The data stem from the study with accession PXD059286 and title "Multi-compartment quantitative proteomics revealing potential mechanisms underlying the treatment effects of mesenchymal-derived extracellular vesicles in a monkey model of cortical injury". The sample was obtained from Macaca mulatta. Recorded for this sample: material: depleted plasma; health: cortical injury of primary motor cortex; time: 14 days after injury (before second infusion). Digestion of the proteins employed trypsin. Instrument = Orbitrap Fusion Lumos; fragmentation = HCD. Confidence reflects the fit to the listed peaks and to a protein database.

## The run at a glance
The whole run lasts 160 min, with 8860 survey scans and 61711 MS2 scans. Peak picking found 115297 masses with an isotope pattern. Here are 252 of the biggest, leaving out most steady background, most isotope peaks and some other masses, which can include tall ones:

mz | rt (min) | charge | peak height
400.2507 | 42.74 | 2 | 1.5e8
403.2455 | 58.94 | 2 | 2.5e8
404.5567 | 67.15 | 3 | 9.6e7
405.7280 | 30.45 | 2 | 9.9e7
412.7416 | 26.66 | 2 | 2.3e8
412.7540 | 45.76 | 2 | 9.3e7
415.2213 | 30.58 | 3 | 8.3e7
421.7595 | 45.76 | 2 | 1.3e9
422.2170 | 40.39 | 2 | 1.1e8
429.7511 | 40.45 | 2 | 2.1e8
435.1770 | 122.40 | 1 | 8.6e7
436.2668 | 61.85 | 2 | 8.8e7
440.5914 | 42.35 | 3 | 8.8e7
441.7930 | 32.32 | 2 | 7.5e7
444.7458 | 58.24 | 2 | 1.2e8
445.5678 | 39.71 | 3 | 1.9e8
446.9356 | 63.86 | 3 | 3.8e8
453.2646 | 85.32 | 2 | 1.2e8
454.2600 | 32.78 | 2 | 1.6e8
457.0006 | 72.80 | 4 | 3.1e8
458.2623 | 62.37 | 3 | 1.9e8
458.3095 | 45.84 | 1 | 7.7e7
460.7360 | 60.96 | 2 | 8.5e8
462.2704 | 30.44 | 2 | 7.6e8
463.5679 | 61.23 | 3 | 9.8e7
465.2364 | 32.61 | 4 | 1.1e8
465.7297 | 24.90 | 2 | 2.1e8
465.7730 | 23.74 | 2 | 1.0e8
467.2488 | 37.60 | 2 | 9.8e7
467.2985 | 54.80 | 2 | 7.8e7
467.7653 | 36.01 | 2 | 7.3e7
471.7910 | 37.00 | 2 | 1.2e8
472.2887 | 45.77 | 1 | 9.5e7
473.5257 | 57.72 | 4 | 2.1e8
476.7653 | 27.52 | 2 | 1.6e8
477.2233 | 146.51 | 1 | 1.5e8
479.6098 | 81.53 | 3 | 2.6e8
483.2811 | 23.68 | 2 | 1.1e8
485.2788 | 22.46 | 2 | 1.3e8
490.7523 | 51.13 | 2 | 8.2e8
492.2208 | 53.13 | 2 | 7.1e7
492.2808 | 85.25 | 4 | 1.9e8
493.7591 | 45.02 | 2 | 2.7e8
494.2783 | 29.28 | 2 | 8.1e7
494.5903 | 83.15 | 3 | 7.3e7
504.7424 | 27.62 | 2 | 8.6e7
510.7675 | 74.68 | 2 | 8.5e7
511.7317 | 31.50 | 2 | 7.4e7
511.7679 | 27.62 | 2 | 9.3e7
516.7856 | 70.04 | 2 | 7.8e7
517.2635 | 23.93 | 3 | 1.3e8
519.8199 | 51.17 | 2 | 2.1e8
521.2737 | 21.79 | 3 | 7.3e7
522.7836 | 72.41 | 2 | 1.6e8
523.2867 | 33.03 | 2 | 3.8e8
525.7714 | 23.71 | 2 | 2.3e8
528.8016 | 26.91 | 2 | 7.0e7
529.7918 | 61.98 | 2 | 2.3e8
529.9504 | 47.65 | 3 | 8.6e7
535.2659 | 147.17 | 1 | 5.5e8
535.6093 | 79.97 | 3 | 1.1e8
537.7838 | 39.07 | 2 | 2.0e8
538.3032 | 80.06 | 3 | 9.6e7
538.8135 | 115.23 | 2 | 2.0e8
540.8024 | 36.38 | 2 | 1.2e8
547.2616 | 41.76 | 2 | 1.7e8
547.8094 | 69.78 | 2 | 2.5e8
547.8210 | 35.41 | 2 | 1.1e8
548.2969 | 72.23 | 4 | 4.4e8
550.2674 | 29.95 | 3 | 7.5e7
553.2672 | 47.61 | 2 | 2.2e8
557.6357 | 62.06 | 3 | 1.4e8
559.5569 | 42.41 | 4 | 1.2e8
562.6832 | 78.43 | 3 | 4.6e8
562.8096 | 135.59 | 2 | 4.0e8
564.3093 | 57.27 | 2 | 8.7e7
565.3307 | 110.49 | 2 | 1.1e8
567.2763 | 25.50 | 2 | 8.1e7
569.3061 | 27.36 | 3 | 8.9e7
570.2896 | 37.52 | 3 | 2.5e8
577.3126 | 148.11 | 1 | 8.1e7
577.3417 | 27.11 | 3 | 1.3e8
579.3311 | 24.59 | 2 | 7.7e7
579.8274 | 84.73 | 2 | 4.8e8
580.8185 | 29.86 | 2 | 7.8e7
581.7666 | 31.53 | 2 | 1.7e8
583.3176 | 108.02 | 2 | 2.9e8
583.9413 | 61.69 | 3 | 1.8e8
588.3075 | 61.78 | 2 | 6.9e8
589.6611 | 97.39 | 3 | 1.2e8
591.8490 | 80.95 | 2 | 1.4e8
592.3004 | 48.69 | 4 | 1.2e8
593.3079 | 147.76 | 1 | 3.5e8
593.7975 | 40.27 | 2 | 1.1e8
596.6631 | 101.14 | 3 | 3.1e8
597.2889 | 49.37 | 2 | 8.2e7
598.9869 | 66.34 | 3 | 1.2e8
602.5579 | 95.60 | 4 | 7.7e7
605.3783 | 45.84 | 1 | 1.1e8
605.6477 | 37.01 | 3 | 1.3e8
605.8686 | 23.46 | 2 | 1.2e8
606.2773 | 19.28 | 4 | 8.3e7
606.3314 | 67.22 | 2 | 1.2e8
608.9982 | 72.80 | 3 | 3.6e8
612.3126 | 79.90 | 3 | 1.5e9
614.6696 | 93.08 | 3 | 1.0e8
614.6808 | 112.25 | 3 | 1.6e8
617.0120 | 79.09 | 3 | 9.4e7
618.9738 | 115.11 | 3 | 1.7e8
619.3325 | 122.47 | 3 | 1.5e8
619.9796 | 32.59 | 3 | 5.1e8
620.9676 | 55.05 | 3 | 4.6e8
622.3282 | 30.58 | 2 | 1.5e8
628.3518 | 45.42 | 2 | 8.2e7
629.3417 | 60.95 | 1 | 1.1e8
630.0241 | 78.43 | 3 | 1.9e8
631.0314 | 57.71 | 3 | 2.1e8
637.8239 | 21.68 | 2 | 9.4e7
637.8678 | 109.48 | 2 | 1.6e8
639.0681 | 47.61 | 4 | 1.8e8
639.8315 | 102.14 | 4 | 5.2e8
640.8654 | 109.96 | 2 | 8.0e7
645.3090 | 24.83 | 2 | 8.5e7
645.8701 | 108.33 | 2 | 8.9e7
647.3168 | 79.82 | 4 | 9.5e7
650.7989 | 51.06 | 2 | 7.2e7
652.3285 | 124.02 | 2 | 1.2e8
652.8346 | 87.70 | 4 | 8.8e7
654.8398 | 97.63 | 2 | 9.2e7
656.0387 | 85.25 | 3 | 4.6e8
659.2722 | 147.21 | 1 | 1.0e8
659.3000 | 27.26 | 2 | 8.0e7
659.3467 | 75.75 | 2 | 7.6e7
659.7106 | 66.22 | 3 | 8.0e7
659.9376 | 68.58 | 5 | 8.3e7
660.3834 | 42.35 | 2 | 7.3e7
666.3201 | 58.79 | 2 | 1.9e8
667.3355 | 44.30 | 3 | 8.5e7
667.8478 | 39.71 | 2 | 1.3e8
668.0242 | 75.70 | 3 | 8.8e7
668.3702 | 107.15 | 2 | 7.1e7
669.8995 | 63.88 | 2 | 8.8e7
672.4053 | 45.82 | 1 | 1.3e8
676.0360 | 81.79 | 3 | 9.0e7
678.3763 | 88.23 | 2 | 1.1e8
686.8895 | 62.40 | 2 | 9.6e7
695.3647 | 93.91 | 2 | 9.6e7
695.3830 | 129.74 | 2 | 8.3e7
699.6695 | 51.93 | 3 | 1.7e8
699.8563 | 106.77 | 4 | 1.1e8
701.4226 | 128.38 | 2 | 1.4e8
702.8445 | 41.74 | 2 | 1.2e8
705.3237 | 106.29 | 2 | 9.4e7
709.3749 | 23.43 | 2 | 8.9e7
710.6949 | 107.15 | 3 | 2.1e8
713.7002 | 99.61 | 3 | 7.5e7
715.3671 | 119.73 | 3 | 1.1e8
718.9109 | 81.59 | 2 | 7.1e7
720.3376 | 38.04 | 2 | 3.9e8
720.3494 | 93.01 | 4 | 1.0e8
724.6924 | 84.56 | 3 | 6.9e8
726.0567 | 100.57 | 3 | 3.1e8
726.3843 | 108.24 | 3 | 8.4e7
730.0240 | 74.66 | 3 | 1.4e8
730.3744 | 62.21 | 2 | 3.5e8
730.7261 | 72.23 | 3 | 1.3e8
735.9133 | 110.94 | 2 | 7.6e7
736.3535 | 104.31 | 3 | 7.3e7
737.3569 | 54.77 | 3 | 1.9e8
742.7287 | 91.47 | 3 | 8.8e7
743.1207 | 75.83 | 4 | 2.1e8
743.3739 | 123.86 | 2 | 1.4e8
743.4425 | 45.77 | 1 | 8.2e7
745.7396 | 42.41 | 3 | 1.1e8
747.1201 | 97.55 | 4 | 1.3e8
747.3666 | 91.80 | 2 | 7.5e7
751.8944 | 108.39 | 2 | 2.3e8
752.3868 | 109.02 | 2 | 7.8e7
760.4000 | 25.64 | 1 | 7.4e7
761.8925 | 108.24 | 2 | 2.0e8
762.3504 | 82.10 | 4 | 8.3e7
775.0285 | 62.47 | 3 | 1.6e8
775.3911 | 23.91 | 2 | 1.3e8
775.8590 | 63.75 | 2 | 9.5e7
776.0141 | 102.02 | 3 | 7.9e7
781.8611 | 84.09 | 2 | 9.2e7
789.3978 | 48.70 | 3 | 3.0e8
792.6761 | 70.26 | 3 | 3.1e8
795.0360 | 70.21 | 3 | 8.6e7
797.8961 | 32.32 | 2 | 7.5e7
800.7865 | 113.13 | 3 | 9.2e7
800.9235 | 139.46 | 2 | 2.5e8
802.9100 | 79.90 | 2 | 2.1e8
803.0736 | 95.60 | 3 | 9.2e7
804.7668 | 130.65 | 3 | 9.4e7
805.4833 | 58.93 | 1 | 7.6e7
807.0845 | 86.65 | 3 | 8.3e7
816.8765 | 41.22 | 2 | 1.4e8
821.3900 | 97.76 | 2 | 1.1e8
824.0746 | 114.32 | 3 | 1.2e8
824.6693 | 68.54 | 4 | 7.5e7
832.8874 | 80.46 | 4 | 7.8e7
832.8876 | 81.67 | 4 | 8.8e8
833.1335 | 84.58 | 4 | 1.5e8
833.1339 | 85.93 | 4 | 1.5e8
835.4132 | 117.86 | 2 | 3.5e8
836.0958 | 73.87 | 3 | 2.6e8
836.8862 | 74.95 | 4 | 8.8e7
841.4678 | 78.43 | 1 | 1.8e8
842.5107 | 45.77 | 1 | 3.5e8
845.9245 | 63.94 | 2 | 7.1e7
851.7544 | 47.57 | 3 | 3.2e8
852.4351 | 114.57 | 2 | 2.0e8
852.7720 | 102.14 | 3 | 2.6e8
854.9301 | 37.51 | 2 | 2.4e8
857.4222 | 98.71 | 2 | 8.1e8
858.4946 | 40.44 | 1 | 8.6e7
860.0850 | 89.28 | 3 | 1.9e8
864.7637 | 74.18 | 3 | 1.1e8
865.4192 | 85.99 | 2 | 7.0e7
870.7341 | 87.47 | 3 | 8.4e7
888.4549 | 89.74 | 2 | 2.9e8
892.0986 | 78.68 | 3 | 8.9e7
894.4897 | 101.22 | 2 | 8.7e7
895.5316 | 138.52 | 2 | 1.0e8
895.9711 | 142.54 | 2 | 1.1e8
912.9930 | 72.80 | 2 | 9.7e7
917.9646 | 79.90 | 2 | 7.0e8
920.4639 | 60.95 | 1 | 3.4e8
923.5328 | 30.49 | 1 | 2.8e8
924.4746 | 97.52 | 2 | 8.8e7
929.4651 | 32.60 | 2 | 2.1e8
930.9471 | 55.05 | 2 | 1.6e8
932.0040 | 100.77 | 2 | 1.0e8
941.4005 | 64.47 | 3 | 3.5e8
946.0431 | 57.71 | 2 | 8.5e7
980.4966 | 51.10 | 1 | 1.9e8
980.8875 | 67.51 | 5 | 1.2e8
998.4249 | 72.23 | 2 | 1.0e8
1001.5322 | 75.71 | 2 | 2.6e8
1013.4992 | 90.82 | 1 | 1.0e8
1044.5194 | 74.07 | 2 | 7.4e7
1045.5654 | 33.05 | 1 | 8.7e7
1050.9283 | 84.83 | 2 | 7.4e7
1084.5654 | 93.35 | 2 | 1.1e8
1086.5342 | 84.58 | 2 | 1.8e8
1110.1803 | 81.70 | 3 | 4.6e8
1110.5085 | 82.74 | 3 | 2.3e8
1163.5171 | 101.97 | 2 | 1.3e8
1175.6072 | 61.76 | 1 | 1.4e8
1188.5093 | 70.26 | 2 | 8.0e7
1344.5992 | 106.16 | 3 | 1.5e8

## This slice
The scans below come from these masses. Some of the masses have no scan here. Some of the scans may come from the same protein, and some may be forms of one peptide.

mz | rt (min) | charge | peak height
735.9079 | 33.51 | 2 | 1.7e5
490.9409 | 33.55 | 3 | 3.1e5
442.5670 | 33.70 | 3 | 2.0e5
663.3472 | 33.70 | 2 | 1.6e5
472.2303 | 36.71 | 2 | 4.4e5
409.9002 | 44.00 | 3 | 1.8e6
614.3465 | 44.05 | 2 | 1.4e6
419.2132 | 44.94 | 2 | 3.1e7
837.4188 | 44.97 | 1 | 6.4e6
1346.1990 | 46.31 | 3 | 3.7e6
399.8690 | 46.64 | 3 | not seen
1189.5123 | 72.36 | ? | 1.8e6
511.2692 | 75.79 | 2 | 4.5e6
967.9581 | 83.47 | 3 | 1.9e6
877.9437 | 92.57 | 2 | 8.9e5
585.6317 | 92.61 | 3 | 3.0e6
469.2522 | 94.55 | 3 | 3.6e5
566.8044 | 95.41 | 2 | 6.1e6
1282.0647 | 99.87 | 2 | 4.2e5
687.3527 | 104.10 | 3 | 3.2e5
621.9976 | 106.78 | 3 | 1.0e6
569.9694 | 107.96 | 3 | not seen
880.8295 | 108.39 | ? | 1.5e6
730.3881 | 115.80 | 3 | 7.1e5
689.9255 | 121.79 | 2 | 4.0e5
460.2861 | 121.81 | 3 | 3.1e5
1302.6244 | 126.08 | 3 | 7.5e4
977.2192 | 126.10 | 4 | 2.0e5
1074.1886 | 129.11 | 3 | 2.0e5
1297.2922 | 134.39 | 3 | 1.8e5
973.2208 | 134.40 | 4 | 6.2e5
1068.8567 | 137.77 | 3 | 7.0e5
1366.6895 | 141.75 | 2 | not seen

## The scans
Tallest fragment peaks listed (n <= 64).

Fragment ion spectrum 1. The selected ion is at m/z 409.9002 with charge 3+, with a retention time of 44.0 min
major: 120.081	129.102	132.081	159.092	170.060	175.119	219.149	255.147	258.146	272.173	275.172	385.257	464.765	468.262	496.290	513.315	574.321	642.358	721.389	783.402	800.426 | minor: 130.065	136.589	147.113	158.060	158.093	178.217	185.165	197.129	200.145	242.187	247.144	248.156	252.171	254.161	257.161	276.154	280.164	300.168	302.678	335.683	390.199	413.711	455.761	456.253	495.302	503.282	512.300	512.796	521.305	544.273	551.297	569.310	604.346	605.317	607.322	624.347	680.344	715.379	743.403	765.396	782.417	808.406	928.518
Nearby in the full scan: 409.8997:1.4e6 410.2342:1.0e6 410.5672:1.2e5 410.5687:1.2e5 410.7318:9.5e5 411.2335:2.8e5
Ions assigned: 175.119 -> y1; 272.173 -> y2; 136.589 -> y2^2; 385.257 -> y3; 513.315 -> y4; 257.161 -> y4^2; 642.358 -> y5; 743.403 -> y6; 800.426 -> y7; 928.518 -> y8; 464.765 -> y8^2; 521.305 -> y9^2; 300.168 -> b2; 715.379 -> b6; 158.093 -> y1-NH3; 254.161 -> y2-H2O; 255.147 -> y2-NH3; 495.302 -> y4-H2O; 496.290 -> y4-NH3; 624.347 -> y5-H2O; 782.417 -> y7-H2O; 783.402 -> y7-NH3; 455.761 -> y8-H2O^2; 456.253 -> y8-NH3^2; 512.300 -> y9-H2O^2; 512.796 -> y9-NH3^2; 468.262 -> b4-NH3; 569.310 -> b5-NH3; 413.711 -> b7-NH3^2; 242.187 -> internal LK; 159.092 -> immonium W
Possible identities: {"WLKGTEQLPR": 0.99}
Likely co-fragmented peptide: VFALDQK, 2+, precursor 410.73. Ions: 147.113 -> y1; 247.144 -> b2; 275.172 -> y2; 390.199 -> y3; 503.282 -> y4; 574.321 -> y5; 721.389 -> y6

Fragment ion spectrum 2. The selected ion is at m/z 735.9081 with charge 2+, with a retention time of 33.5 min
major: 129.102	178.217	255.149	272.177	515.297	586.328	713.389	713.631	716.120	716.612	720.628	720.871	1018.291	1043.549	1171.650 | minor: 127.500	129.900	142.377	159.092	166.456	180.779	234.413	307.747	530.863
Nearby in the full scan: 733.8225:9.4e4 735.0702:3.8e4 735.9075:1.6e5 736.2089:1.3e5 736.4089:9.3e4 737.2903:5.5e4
Compared with scan 1, this peptide measures about 243.12 Da heavier. Shifted by that mass: scan 1's y2 to 515.297 (y4 here), y7 to 1043.549 (y9 here), y8 to 1171.650 (y10 here).
Ions assigned: 515.297 -> y4; 1043.549 -> y9; 1171.650 -> y10; 586.328 -> b5; 129.102 -> y1-H2O; 272.177 -> a2; 159.092 -> immonium W
Possible identities: {"WLKGTEQLPRDK": 0.90}

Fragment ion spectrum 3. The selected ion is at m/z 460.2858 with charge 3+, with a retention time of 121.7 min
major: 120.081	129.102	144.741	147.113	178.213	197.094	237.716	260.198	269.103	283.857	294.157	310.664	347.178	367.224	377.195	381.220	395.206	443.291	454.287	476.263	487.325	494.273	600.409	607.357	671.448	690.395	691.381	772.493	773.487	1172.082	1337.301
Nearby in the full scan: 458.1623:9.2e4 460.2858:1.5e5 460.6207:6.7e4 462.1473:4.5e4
Ions assigned: 147.113 -> y1; 260.198 -> y2; 487.325 -> y5; 600.409 -> y6; 671.448 -> y7; 772.493 -> y8; 443.291 -> y9^2; 294.157 -> b3; 395.206 -> b4; 494.273 -> b5; 607.357 -> b6; 129.102 -> y1-H2O; 377.195 -> b4-H2O; 476.263 -> b5-H2O; 690.395 -> b7-H2O; 381.220 -> b8-H2O^2; 454.287 -> prec-H2O^3
Possible identities: {"HGVTVLTALGGILK": 0.98}

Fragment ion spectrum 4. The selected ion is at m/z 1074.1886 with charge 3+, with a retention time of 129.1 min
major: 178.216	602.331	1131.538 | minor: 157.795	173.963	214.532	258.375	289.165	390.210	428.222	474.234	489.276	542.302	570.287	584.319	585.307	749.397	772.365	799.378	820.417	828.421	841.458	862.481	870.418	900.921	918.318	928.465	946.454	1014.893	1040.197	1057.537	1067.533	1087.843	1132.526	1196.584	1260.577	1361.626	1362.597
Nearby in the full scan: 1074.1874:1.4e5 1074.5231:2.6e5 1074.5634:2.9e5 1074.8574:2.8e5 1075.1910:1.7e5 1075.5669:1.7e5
Ions assigned: 289.165 -> y3; 390.210 -> y4; 489.276 -> y5; 799.378 -> y7; 946.454 -> y8; 1131.538 -> y10; 1260.577 -> y11; 1361.626 -> y12; 428.222 -> b4; 841.458 -> b8; 1067.533 -> y10-CH4SO; 1196.584 -> y11-CH4SO; 772.365 -> y14-H2O^2
Possible identities: {"AIQDVAKDTAFLGITDEATEGQFM(+15.99)YVTGGR": 0.90}

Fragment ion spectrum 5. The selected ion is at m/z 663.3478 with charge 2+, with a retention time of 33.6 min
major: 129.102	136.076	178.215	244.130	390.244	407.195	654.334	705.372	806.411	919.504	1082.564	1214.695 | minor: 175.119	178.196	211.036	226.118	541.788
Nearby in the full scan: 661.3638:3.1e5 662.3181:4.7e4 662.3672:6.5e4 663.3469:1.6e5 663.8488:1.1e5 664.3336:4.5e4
Ions assigned: 390.244 -> y3; 705.372 -> y5; 806.411 -> y6; 919.504 -> y7; 1082.564 -> y8; 541.788 -> y8^2; 244.130 -> b2; 407.195 -> b3; 129.102 -> y1-H2O; 226.118 -> b2-H2O; 654.334 -> prec-H2O^2; 136.076 -> immonium Y
Possible identities: {"DKYLTWESRK": 0.99}

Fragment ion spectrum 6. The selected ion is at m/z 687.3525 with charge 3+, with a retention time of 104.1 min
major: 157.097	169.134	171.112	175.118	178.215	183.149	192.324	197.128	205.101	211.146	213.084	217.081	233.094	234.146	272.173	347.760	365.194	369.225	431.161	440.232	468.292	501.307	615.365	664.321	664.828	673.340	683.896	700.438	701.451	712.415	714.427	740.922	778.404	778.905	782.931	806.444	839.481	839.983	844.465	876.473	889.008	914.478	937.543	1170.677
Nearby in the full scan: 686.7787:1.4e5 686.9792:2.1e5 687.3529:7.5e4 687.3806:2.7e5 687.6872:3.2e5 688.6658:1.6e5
Ions assigned: 234.146 -> y2; 501.307 -> y5; 700.438 -> y7; 1170.677 -> y11; 683.896 -> y13^2; 712.415 -> y14^2; 740.922 -> y15^2; 806.444 -> y16^2; 914.478 -> y18^2; 233.094 -> b2; 431.161 -> b4-H2O; 205.101 -> a2
Possible identities: {"TMSEMGGPVEDLIAKGPISK": 0.90}

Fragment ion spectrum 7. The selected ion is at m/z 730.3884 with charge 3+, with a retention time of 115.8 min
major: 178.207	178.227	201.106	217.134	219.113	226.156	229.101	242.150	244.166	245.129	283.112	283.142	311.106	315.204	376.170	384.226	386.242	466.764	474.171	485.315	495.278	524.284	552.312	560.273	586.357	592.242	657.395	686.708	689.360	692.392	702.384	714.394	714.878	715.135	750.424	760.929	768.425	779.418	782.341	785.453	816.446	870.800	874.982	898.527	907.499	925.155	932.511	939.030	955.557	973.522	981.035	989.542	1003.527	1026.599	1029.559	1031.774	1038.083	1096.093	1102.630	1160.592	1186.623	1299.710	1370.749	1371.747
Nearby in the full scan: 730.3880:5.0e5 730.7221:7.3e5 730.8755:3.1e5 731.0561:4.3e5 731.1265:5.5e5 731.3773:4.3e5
Ions assigned: 244.166 -> y2; 315.204 -> y3; 386.242 -> y4; 485.315 -> y5; 586.357 -> y6; 657.395 -> y7; 785.453 -> y8; 898.527 -> y9; 955.557 -> y10; 1026.599 -> y11; 1186.623 -> y12; 1299.710 -> y13; 1370.749 -> y14; 907.499 -> y18^2; 981.035 -> y19^2; 1029.559 -> y20^2; 686.708 -> y20^3; 229.101 -> b2; 376.170 -> b3; 592.242 -> b5; 1003.527 -> b9; 226.156 -> y2-H2O; 768.425 -> y8-NH3; 384.226 -> y8-H2O^2; 201.106 -> a2; 217.134 -> internal PF-CO; 242.150 -> internal LQ; 245.129 -> internal PF; 560.273 -> internal PFSEV; 1371.747 -> y14 13C
Possible identities: {"MPFSEVKALC(+57.02)AGLQATVAAPK": 0.99}

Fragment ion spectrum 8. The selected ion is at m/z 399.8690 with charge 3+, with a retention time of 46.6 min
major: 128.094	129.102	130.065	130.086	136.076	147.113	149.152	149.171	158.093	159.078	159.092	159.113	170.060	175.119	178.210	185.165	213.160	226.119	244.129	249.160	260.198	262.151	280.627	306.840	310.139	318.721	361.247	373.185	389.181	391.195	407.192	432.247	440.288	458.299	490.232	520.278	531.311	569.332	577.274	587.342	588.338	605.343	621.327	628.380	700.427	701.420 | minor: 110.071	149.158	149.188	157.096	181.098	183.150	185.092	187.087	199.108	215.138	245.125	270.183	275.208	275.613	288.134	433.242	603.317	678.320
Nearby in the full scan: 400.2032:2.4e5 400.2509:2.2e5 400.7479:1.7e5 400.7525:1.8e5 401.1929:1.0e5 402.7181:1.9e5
Relative to scan 5, the neutral mass is about 128.10 Da lighter. Recurring here: that scan's b2 and b3. Moved by the same mass: scan 5's y3 to 262.151 (y2 here), y5 to 577.274 (y4 here), y6 to 678.320 (y5 here).
Ions assigned: 175.119 -> y1; 262.151 -> y2; 391.195 -> y3; 577.274 -> y4; 678.320 -> y5; 244.129 -> b2; 407.192 -> b3; 520.278 -> b4; 621.327 -> b5; 158.093 -> y1-NH3; 245.125 -> y2-NH3; 373.185 -> y3-H2O; 280.627 -> y4-NH3^2; 226.119 -> b2-H2O; 389.181 -> b3-H2O; 603.317 -> b5-H2O; 136.076 -> immonium Y; 159.092 -> immonium W
Possible identities: {"DKYLTWESR": 0.99}

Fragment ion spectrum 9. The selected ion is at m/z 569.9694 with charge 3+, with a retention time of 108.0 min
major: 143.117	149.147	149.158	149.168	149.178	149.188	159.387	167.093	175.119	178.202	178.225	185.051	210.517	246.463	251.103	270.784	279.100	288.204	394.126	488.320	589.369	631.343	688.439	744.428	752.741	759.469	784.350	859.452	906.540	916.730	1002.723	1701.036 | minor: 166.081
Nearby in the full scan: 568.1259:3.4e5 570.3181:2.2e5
Ions assigned: 175.119 -> y1; 288.204 -> y2; 488.320 -> y4; 589.369 -> y5; 688.439 -> y6; 759.469 -> y7; 906.540 -> y8; 784.350 -> b8-H2O
Possible identities: {"EPSQGTTTFAVTSILR": 0.90}

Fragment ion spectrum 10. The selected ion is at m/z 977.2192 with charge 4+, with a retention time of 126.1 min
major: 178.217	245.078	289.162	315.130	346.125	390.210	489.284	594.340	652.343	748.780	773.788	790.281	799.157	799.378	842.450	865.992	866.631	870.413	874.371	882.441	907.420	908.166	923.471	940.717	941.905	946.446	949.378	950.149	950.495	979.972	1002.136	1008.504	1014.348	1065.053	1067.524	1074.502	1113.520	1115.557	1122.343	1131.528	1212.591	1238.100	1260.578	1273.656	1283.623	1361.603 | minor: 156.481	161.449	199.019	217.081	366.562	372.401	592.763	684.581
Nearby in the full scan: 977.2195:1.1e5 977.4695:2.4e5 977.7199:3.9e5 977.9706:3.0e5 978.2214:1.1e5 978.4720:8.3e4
Compared with scan 4, the neutral mass is about 685.30 Da heavier. Shared peaks include that scan's y3, y4, y5, y7, y8, y10, y11 and y12. Shifted by that mass: that scan's b4 to 1113.520 (b10 here).
Ions assigned: 289.162 -> y3; 390.210 -> y4; 489.284 -> y5; 652.343 -> y6; 799.378 -> y7; 946.446 -> y8; 1074.502 -> y9; 1131.528 -> y10; 1260.578 -> y11; 1361.603 -> y12; 315.130 -> b3; 1113.520 -> b10; 1212.591 -> b11; 1283.623 -> b12; 1008.504 -> b19^2; 1065.053 -> b20^2; 1067.524 -> y10-CH4SO; 217.081 -> internal DT; 245.078 -> internal DE; 346.125 -> internal TDE
Possible identities: {"NAEENKAIQDVAKDTAFLGITDEATEGQFM(+15.99)YVTGGR": 0.90}

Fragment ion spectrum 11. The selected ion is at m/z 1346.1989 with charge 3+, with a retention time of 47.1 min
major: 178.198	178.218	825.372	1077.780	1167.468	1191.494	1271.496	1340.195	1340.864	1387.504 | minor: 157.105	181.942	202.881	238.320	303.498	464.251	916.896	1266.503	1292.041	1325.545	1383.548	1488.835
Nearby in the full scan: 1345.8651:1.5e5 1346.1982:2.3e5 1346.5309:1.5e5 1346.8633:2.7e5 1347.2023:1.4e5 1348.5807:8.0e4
Ions assigned: none made
Possible identities: unidentified

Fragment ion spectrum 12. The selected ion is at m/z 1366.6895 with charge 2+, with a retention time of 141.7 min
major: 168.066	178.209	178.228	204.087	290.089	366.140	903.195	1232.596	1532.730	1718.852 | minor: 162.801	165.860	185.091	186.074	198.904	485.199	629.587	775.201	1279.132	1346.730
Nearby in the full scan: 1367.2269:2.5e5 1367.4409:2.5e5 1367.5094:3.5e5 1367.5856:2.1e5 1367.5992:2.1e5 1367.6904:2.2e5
Ions assigned: none made
Possible identities: not identified

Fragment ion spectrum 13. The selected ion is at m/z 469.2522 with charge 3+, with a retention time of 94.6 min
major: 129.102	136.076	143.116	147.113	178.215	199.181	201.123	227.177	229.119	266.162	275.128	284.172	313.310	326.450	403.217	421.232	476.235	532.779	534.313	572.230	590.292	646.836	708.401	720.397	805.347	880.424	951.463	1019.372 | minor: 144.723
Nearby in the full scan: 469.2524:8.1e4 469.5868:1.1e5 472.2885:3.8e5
Ions assigned: 147.113 -> y1; 284.172 -> y2; 421.232 -> y3; 534.313 -> y4; 720.397 -> y5; 880.424 -> y6; 951.463 -> y7; 476.235 -> y7^2; 532.779 -> y8^2; 590.292 -> y9^2; 646.836 -> y10^2; 227.177 -> b2; 129.102 -> y1-H2O; 266.162 -> y2-H2O; 199.181 -> a2; 201.123 -> internal LD-CO; 229.119 -> internal LD; 275.128 -> internal HH
Possible identities: {"LLDIAC(+57.02)WLHHK": 0.99}

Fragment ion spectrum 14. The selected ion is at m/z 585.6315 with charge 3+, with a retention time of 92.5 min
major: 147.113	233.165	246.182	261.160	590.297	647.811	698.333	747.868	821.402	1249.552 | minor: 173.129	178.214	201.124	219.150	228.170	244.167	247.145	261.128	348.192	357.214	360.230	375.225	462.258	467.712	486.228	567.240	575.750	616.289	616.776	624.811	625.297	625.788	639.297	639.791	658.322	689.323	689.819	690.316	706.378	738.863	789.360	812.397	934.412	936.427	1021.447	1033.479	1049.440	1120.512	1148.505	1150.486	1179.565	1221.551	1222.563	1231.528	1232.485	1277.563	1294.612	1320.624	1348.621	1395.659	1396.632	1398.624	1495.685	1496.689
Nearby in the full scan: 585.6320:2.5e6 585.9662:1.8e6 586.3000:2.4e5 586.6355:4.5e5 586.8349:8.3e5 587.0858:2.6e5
Ions assigned: 147.113 -> y1; 246.182 -> y2; 375.225 -> y3; 462.258 -> y4; 706.378 -> y6; 590.297 -> y10^2; 1294.612 -> y11; 647.811 -> y11^2; 1395.659 -> y12; 698.333 -> y12^2; 747.868 -> y13^2; 821.402 -> y14^2; 261.160 -> b2; 360.230 -> b3; 228.170 -> y2-H2O; 357.214 -> y3-H2O; 639.297 -> y11-NH3^2; 689.323 -> y12-H2O^2; 689.819 -> y12-NH3^2; 738.863 -> y13-H2O^2; 812.397 -> y14-H2O^2; 233.165 -> a2; 173.129 -> internal VT-CO; 201.124 -> internal VT; 219.150 -> internal FV-CO; 247.145 -> internal FV; 348.192 -> internal FVT; 690.316 -> y12-NH3^2 13C
Possible identities: {"LFVTN(+0.98)GERMPFSEVK": 0.99}

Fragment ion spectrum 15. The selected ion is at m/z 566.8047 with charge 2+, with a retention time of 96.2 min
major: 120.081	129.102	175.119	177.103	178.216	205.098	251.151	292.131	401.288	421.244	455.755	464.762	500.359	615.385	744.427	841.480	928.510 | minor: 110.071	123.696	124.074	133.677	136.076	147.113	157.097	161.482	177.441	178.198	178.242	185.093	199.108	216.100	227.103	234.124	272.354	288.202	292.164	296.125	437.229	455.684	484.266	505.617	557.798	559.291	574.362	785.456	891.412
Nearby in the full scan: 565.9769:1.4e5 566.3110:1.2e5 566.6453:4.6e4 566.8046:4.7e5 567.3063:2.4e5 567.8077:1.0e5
Ions assigned: 175.119 -> y1; 288.202 -> y2; 401.288 -> y3; 500.359 -> y4; 615.385 -> y5; 744.427 -> y6; 841.480 -> y7; 421.244 -> y7^2; 928.510 -> y8; 464.762 -> y8^2; 205.098 -> b2; 292.131 -> b3; 455.755 -> y8-H2O^2; 177.103 -> a2; 557.798 -> prec-H2O^2; 157.097 -> internal SP-CO; 185.093 -> internal SP; 199.108 -> internal PE-CO; 227.103 -> internal PE; 120.081 -> immonium F
Possible identities: {"GFSPEDVLIR": 0.99}

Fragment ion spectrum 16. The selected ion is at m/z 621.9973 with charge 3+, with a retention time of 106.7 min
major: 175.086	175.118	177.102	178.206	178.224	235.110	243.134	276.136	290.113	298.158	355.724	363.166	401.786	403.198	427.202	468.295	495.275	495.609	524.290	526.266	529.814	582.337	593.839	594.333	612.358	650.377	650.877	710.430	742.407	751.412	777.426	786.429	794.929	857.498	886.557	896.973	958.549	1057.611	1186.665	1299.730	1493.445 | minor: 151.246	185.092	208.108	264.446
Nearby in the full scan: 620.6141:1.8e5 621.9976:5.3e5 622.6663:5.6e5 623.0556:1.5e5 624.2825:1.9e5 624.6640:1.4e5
Ions assigned: none made
Possible identities: not identified

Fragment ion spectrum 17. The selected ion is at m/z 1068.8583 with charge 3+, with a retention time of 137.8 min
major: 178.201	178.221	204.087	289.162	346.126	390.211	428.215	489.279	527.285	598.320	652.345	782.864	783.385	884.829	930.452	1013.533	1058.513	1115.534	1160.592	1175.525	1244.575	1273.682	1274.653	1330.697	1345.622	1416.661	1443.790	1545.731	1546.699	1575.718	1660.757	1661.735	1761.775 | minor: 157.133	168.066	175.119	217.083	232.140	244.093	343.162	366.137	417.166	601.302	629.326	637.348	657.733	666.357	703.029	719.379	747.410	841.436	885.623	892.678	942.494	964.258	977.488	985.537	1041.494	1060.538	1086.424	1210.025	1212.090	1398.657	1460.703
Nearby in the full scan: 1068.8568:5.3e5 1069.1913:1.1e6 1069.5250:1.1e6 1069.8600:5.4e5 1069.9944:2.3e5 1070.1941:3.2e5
Against scan 4, this peptide measures about 15.99 Da lighter. Shared peaks include that scan's b4, y3, y4 and y5. Shifted by that mass: that scan's y7 to 783.385, y8 to 930.452, y10 to 1115.534, y11 to 1244.575, y12 to 1345.622.
Ions assigned: 175.119 -> y1; 232.140 -> y2; 289.162 -> y3; 390.211 -> y4; 489.279 -> y5; 652.345 -> y6; 783.385 -> y7; 930.452 -> y8; 1058.513 -> y9; 1115.534 -> y10; 1244.575 -> y11; 1345.622 -> y12; 1416.661 -> y13; 1761.775 -> y16; 428.215 -> b4; 527.285 -> b5; 598.320 -> b6; 841.436 -> b8; 942.494 -> b9; 1013.533 -> b10; 1160.592 -> b11; 1273.682 -> b12; 637.348 -> b12^2; 1330.697 -> b13; 1443.790 -> b14; 1041.494 -> y9-NH3; 1398.657 -> y13-H2O; 157.133 -> a2; 985.537 -> a10; 217.083 -> internal DT; 244.093 -> internal QD; 343.162 -> internal QDV; 346.126 -> internal TDE; 417.166 -> internal TDEA
Possible identities: {"AIQDVAKDTAFLGITDEATEGQFMYVTGGR": 0.99}

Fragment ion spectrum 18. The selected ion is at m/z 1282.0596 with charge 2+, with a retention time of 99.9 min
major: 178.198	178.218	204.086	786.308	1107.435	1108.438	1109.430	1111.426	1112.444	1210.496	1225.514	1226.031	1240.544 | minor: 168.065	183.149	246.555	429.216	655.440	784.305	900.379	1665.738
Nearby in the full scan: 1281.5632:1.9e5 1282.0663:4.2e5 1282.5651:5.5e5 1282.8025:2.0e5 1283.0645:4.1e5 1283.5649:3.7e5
Ions assigned: none made
Possible identities: unassigned

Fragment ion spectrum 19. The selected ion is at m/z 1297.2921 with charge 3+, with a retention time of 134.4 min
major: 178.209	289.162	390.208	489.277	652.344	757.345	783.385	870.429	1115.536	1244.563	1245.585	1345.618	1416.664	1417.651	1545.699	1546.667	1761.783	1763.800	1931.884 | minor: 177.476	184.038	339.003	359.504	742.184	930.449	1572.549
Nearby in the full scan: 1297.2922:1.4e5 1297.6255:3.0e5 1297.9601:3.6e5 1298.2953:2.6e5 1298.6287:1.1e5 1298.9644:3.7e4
Compared with scan 10, this peptide measures about 15.99 Da lighter. The peaks in common include scan 10's y3, y4, y5 and y6. Shifted by that mass: that scan's y7 to 783.385, y8 to 930.449, y10 to 1115.536, y11 to 1244.563, y12 to 1345.618.
Ions assigned: 289.162 -> y3; 390.208 -> y4; 489.277 -> y5; 652.344 -> y6; 783.385 -> y7; 930.449 -> y8; 1115.536 -> y10; 1244.563 -> y11; 1345.618 -> y12; 1416.664 -> y13; 1545.699 -> y14; 1761.783 -> y16; 1931.884 -> y18; 757.345 -> b7; 870.429 -> b8
Possible identities: {"NAEENKAIQDVAKDTAFLGITDEATEGQFMYVTGGR": 0.90}

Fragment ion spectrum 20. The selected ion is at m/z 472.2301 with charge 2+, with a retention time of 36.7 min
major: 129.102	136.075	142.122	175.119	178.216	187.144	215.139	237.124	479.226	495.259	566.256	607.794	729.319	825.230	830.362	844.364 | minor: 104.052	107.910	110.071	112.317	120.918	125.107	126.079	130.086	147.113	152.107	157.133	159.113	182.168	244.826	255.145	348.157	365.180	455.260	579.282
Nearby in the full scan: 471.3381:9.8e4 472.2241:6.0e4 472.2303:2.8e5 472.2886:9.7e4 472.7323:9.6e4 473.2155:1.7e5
Ions assigned: 147.113 -> y1; 365.180 -> y2; 479.226 -> y3; 566.256 -> y4; 729.319 -> y5; 830.362 -> y6; 215.139 -> b2; 579.282 -> b5; 129.102 -> y1-H2O; 130.086 -> y1-NH3; 348.157 -> y2-NH3; 187.144 -> a2; 136.075 -> immonium Y
Possible identities: {"LTYSNW(+31.99)K": 0.90}

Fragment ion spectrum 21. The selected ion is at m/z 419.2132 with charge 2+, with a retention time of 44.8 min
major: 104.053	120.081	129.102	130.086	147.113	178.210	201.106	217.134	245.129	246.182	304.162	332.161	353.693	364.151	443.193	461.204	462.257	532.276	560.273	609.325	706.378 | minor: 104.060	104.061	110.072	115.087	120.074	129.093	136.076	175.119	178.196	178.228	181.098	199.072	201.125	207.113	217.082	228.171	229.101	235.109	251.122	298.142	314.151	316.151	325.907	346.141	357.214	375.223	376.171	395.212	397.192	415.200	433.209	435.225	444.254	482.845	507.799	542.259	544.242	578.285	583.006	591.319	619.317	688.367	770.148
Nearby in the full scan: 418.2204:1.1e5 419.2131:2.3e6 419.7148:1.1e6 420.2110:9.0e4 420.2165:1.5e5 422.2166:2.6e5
Compared with scan 7, the neutral mass is about 1351.73 Da lighter. Shared peaks include scan 7's b2 and b3. Shifted by that mass, divided by the ion's charge: that scan's y20^2 to 353.693 (y6^2 here).
Ions assigned: 147.113 -> y1; 246.182 -> y2; 375.223 -> y3; 462.257 -> y4; 609.325 -> y5; 706.378 -> y6; 353.693 -> y6^2; 229.101 -> b2; 376.171 -> b3; 129.102 -> y1-H2O; 130.086 -> y1-NH3; 228.171 -> y2-H2O; 357.214 -> y3-H2O; 591.319 -> y5-H2O; 688.367 -> y6-H2O; 201.106 -> a2; 199.072 -> internal SE-H2O; 207.113 -> internal FS-CO; 217.082 -> internal SE; 217.134 -> internal PF-CO; 235.109 -> internal FS; 245.129 -> internal PF; 298.142 -> internal SEV-H2O; 314.151 -> internal PFS-H2O; 316.151 -> internal SEV; 332.161 -> internal PFS; 346.141 -> internal FSE-H2O; 364.151 -> internal FSE; 461.204 -> internal PFSE; 560.273 -> internal PFSEV; 104.053 -> immonium M; 120.081 -> immonium F
Possible identities: {"MPFSEVK": 0.99}

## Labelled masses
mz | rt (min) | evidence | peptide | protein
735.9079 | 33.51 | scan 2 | WLKGTEQLPRDK | IGHA
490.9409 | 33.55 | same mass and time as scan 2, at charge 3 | WLKGTEQLPRDK | IGHA
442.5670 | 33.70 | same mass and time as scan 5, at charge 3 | DKYLTWESRK | IGHA
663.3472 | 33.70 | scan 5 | DKYLTWESRK | IGHA
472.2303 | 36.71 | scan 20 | LTYSNW(+31.99)K | MBL1
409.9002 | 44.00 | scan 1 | WLKGTEQLPR | IGHA
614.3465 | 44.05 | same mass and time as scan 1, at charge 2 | WLKGTEQLPR | IGHA
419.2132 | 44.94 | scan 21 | MPFSEVK | MBL1
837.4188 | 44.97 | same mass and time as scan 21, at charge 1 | MPFSEVK | MBL1
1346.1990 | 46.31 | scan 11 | not assigned | -
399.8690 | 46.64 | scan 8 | DKYLTWESR | IGHA
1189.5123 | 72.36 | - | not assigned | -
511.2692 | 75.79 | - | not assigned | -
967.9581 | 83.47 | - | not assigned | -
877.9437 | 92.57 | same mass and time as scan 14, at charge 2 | LFVTN(+0.98)GERMPFSEVK | MBL1
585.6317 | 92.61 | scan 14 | LFVTN(+0.98)GERMPFSEVK | MBL1
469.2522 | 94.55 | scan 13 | LLDIAC(+57.02)WLHHK | Cathepsin D (G7NBL1)
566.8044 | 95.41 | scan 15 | GFSPEDVLIR | IGHA
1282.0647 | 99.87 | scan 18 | not assigned | -
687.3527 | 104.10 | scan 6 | TMSEMGGPVEDLIAKGPISK | Cathepsin D (G7NBL1)
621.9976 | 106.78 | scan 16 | not assigned | -
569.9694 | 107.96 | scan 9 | EPSQGTTTFAVTSILR | IGHA
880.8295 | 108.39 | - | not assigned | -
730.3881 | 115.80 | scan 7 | MPFSEVKALC(+57.02)AGLQATVAAPK | MBL1
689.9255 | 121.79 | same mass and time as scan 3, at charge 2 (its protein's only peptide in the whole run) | HGVTVLTALGGILK | Myoglobin (F7ARV1) (rests on one peptide)
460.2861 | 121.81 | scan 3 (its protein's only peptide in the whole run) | HGVTVLTALGGILK | Myoglobin (F7ARV1) (rests on one peptide)
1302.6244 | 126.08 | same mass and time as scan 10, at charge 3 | NAEENKAIQDVAKDTAFLGITDEATEGQFM(+15.99)YVTGGR | MBL1
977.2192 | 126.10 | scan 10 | NAEENKAIQDVAKDTAFLGITDEATEGQFM(+15.99)YVTGGR | MBL1
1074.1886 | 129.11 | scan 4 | AIQDVAKDTAFLGITDEATEGQFM(+15.99)YVTGGR | MBL1
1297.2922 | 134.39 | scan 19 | NAEENKAIQDVAKDTAFLGITDEATEGQFMYVTGGR | MBL1
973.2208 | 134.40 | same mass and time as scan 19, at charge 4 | NAEENKAIQDVAKDTAFLGITDEATEGQFMYVTGGR | MBL1
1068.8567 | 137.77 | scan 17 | AIQDVAKDTAFLGITDEATEGQFMYVTGGR | MBL1
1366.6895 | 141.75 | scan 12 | not assigned | -

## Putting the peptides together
- Scans 1, 2, 5, 8, 9 and 15: 6 peptides of IGHA*22 (IGHA, A0AA48P8J6). These scans cover residues 242-287 of its 341 residues.
- Scans 4, 7, 10, 14, 17, 19, 20 and 21: 6 peptides of Mannose-binding protein C (MBL1, A0A5F7ZTL1). These scans cover residues 139-210 of its 275 residues.
- Scans 6 and 13: 2 peptides of Cathepsin D (EGK_05855, G7NBL1). These scans cover residues 73-92 and 150-160 of its 450 residues.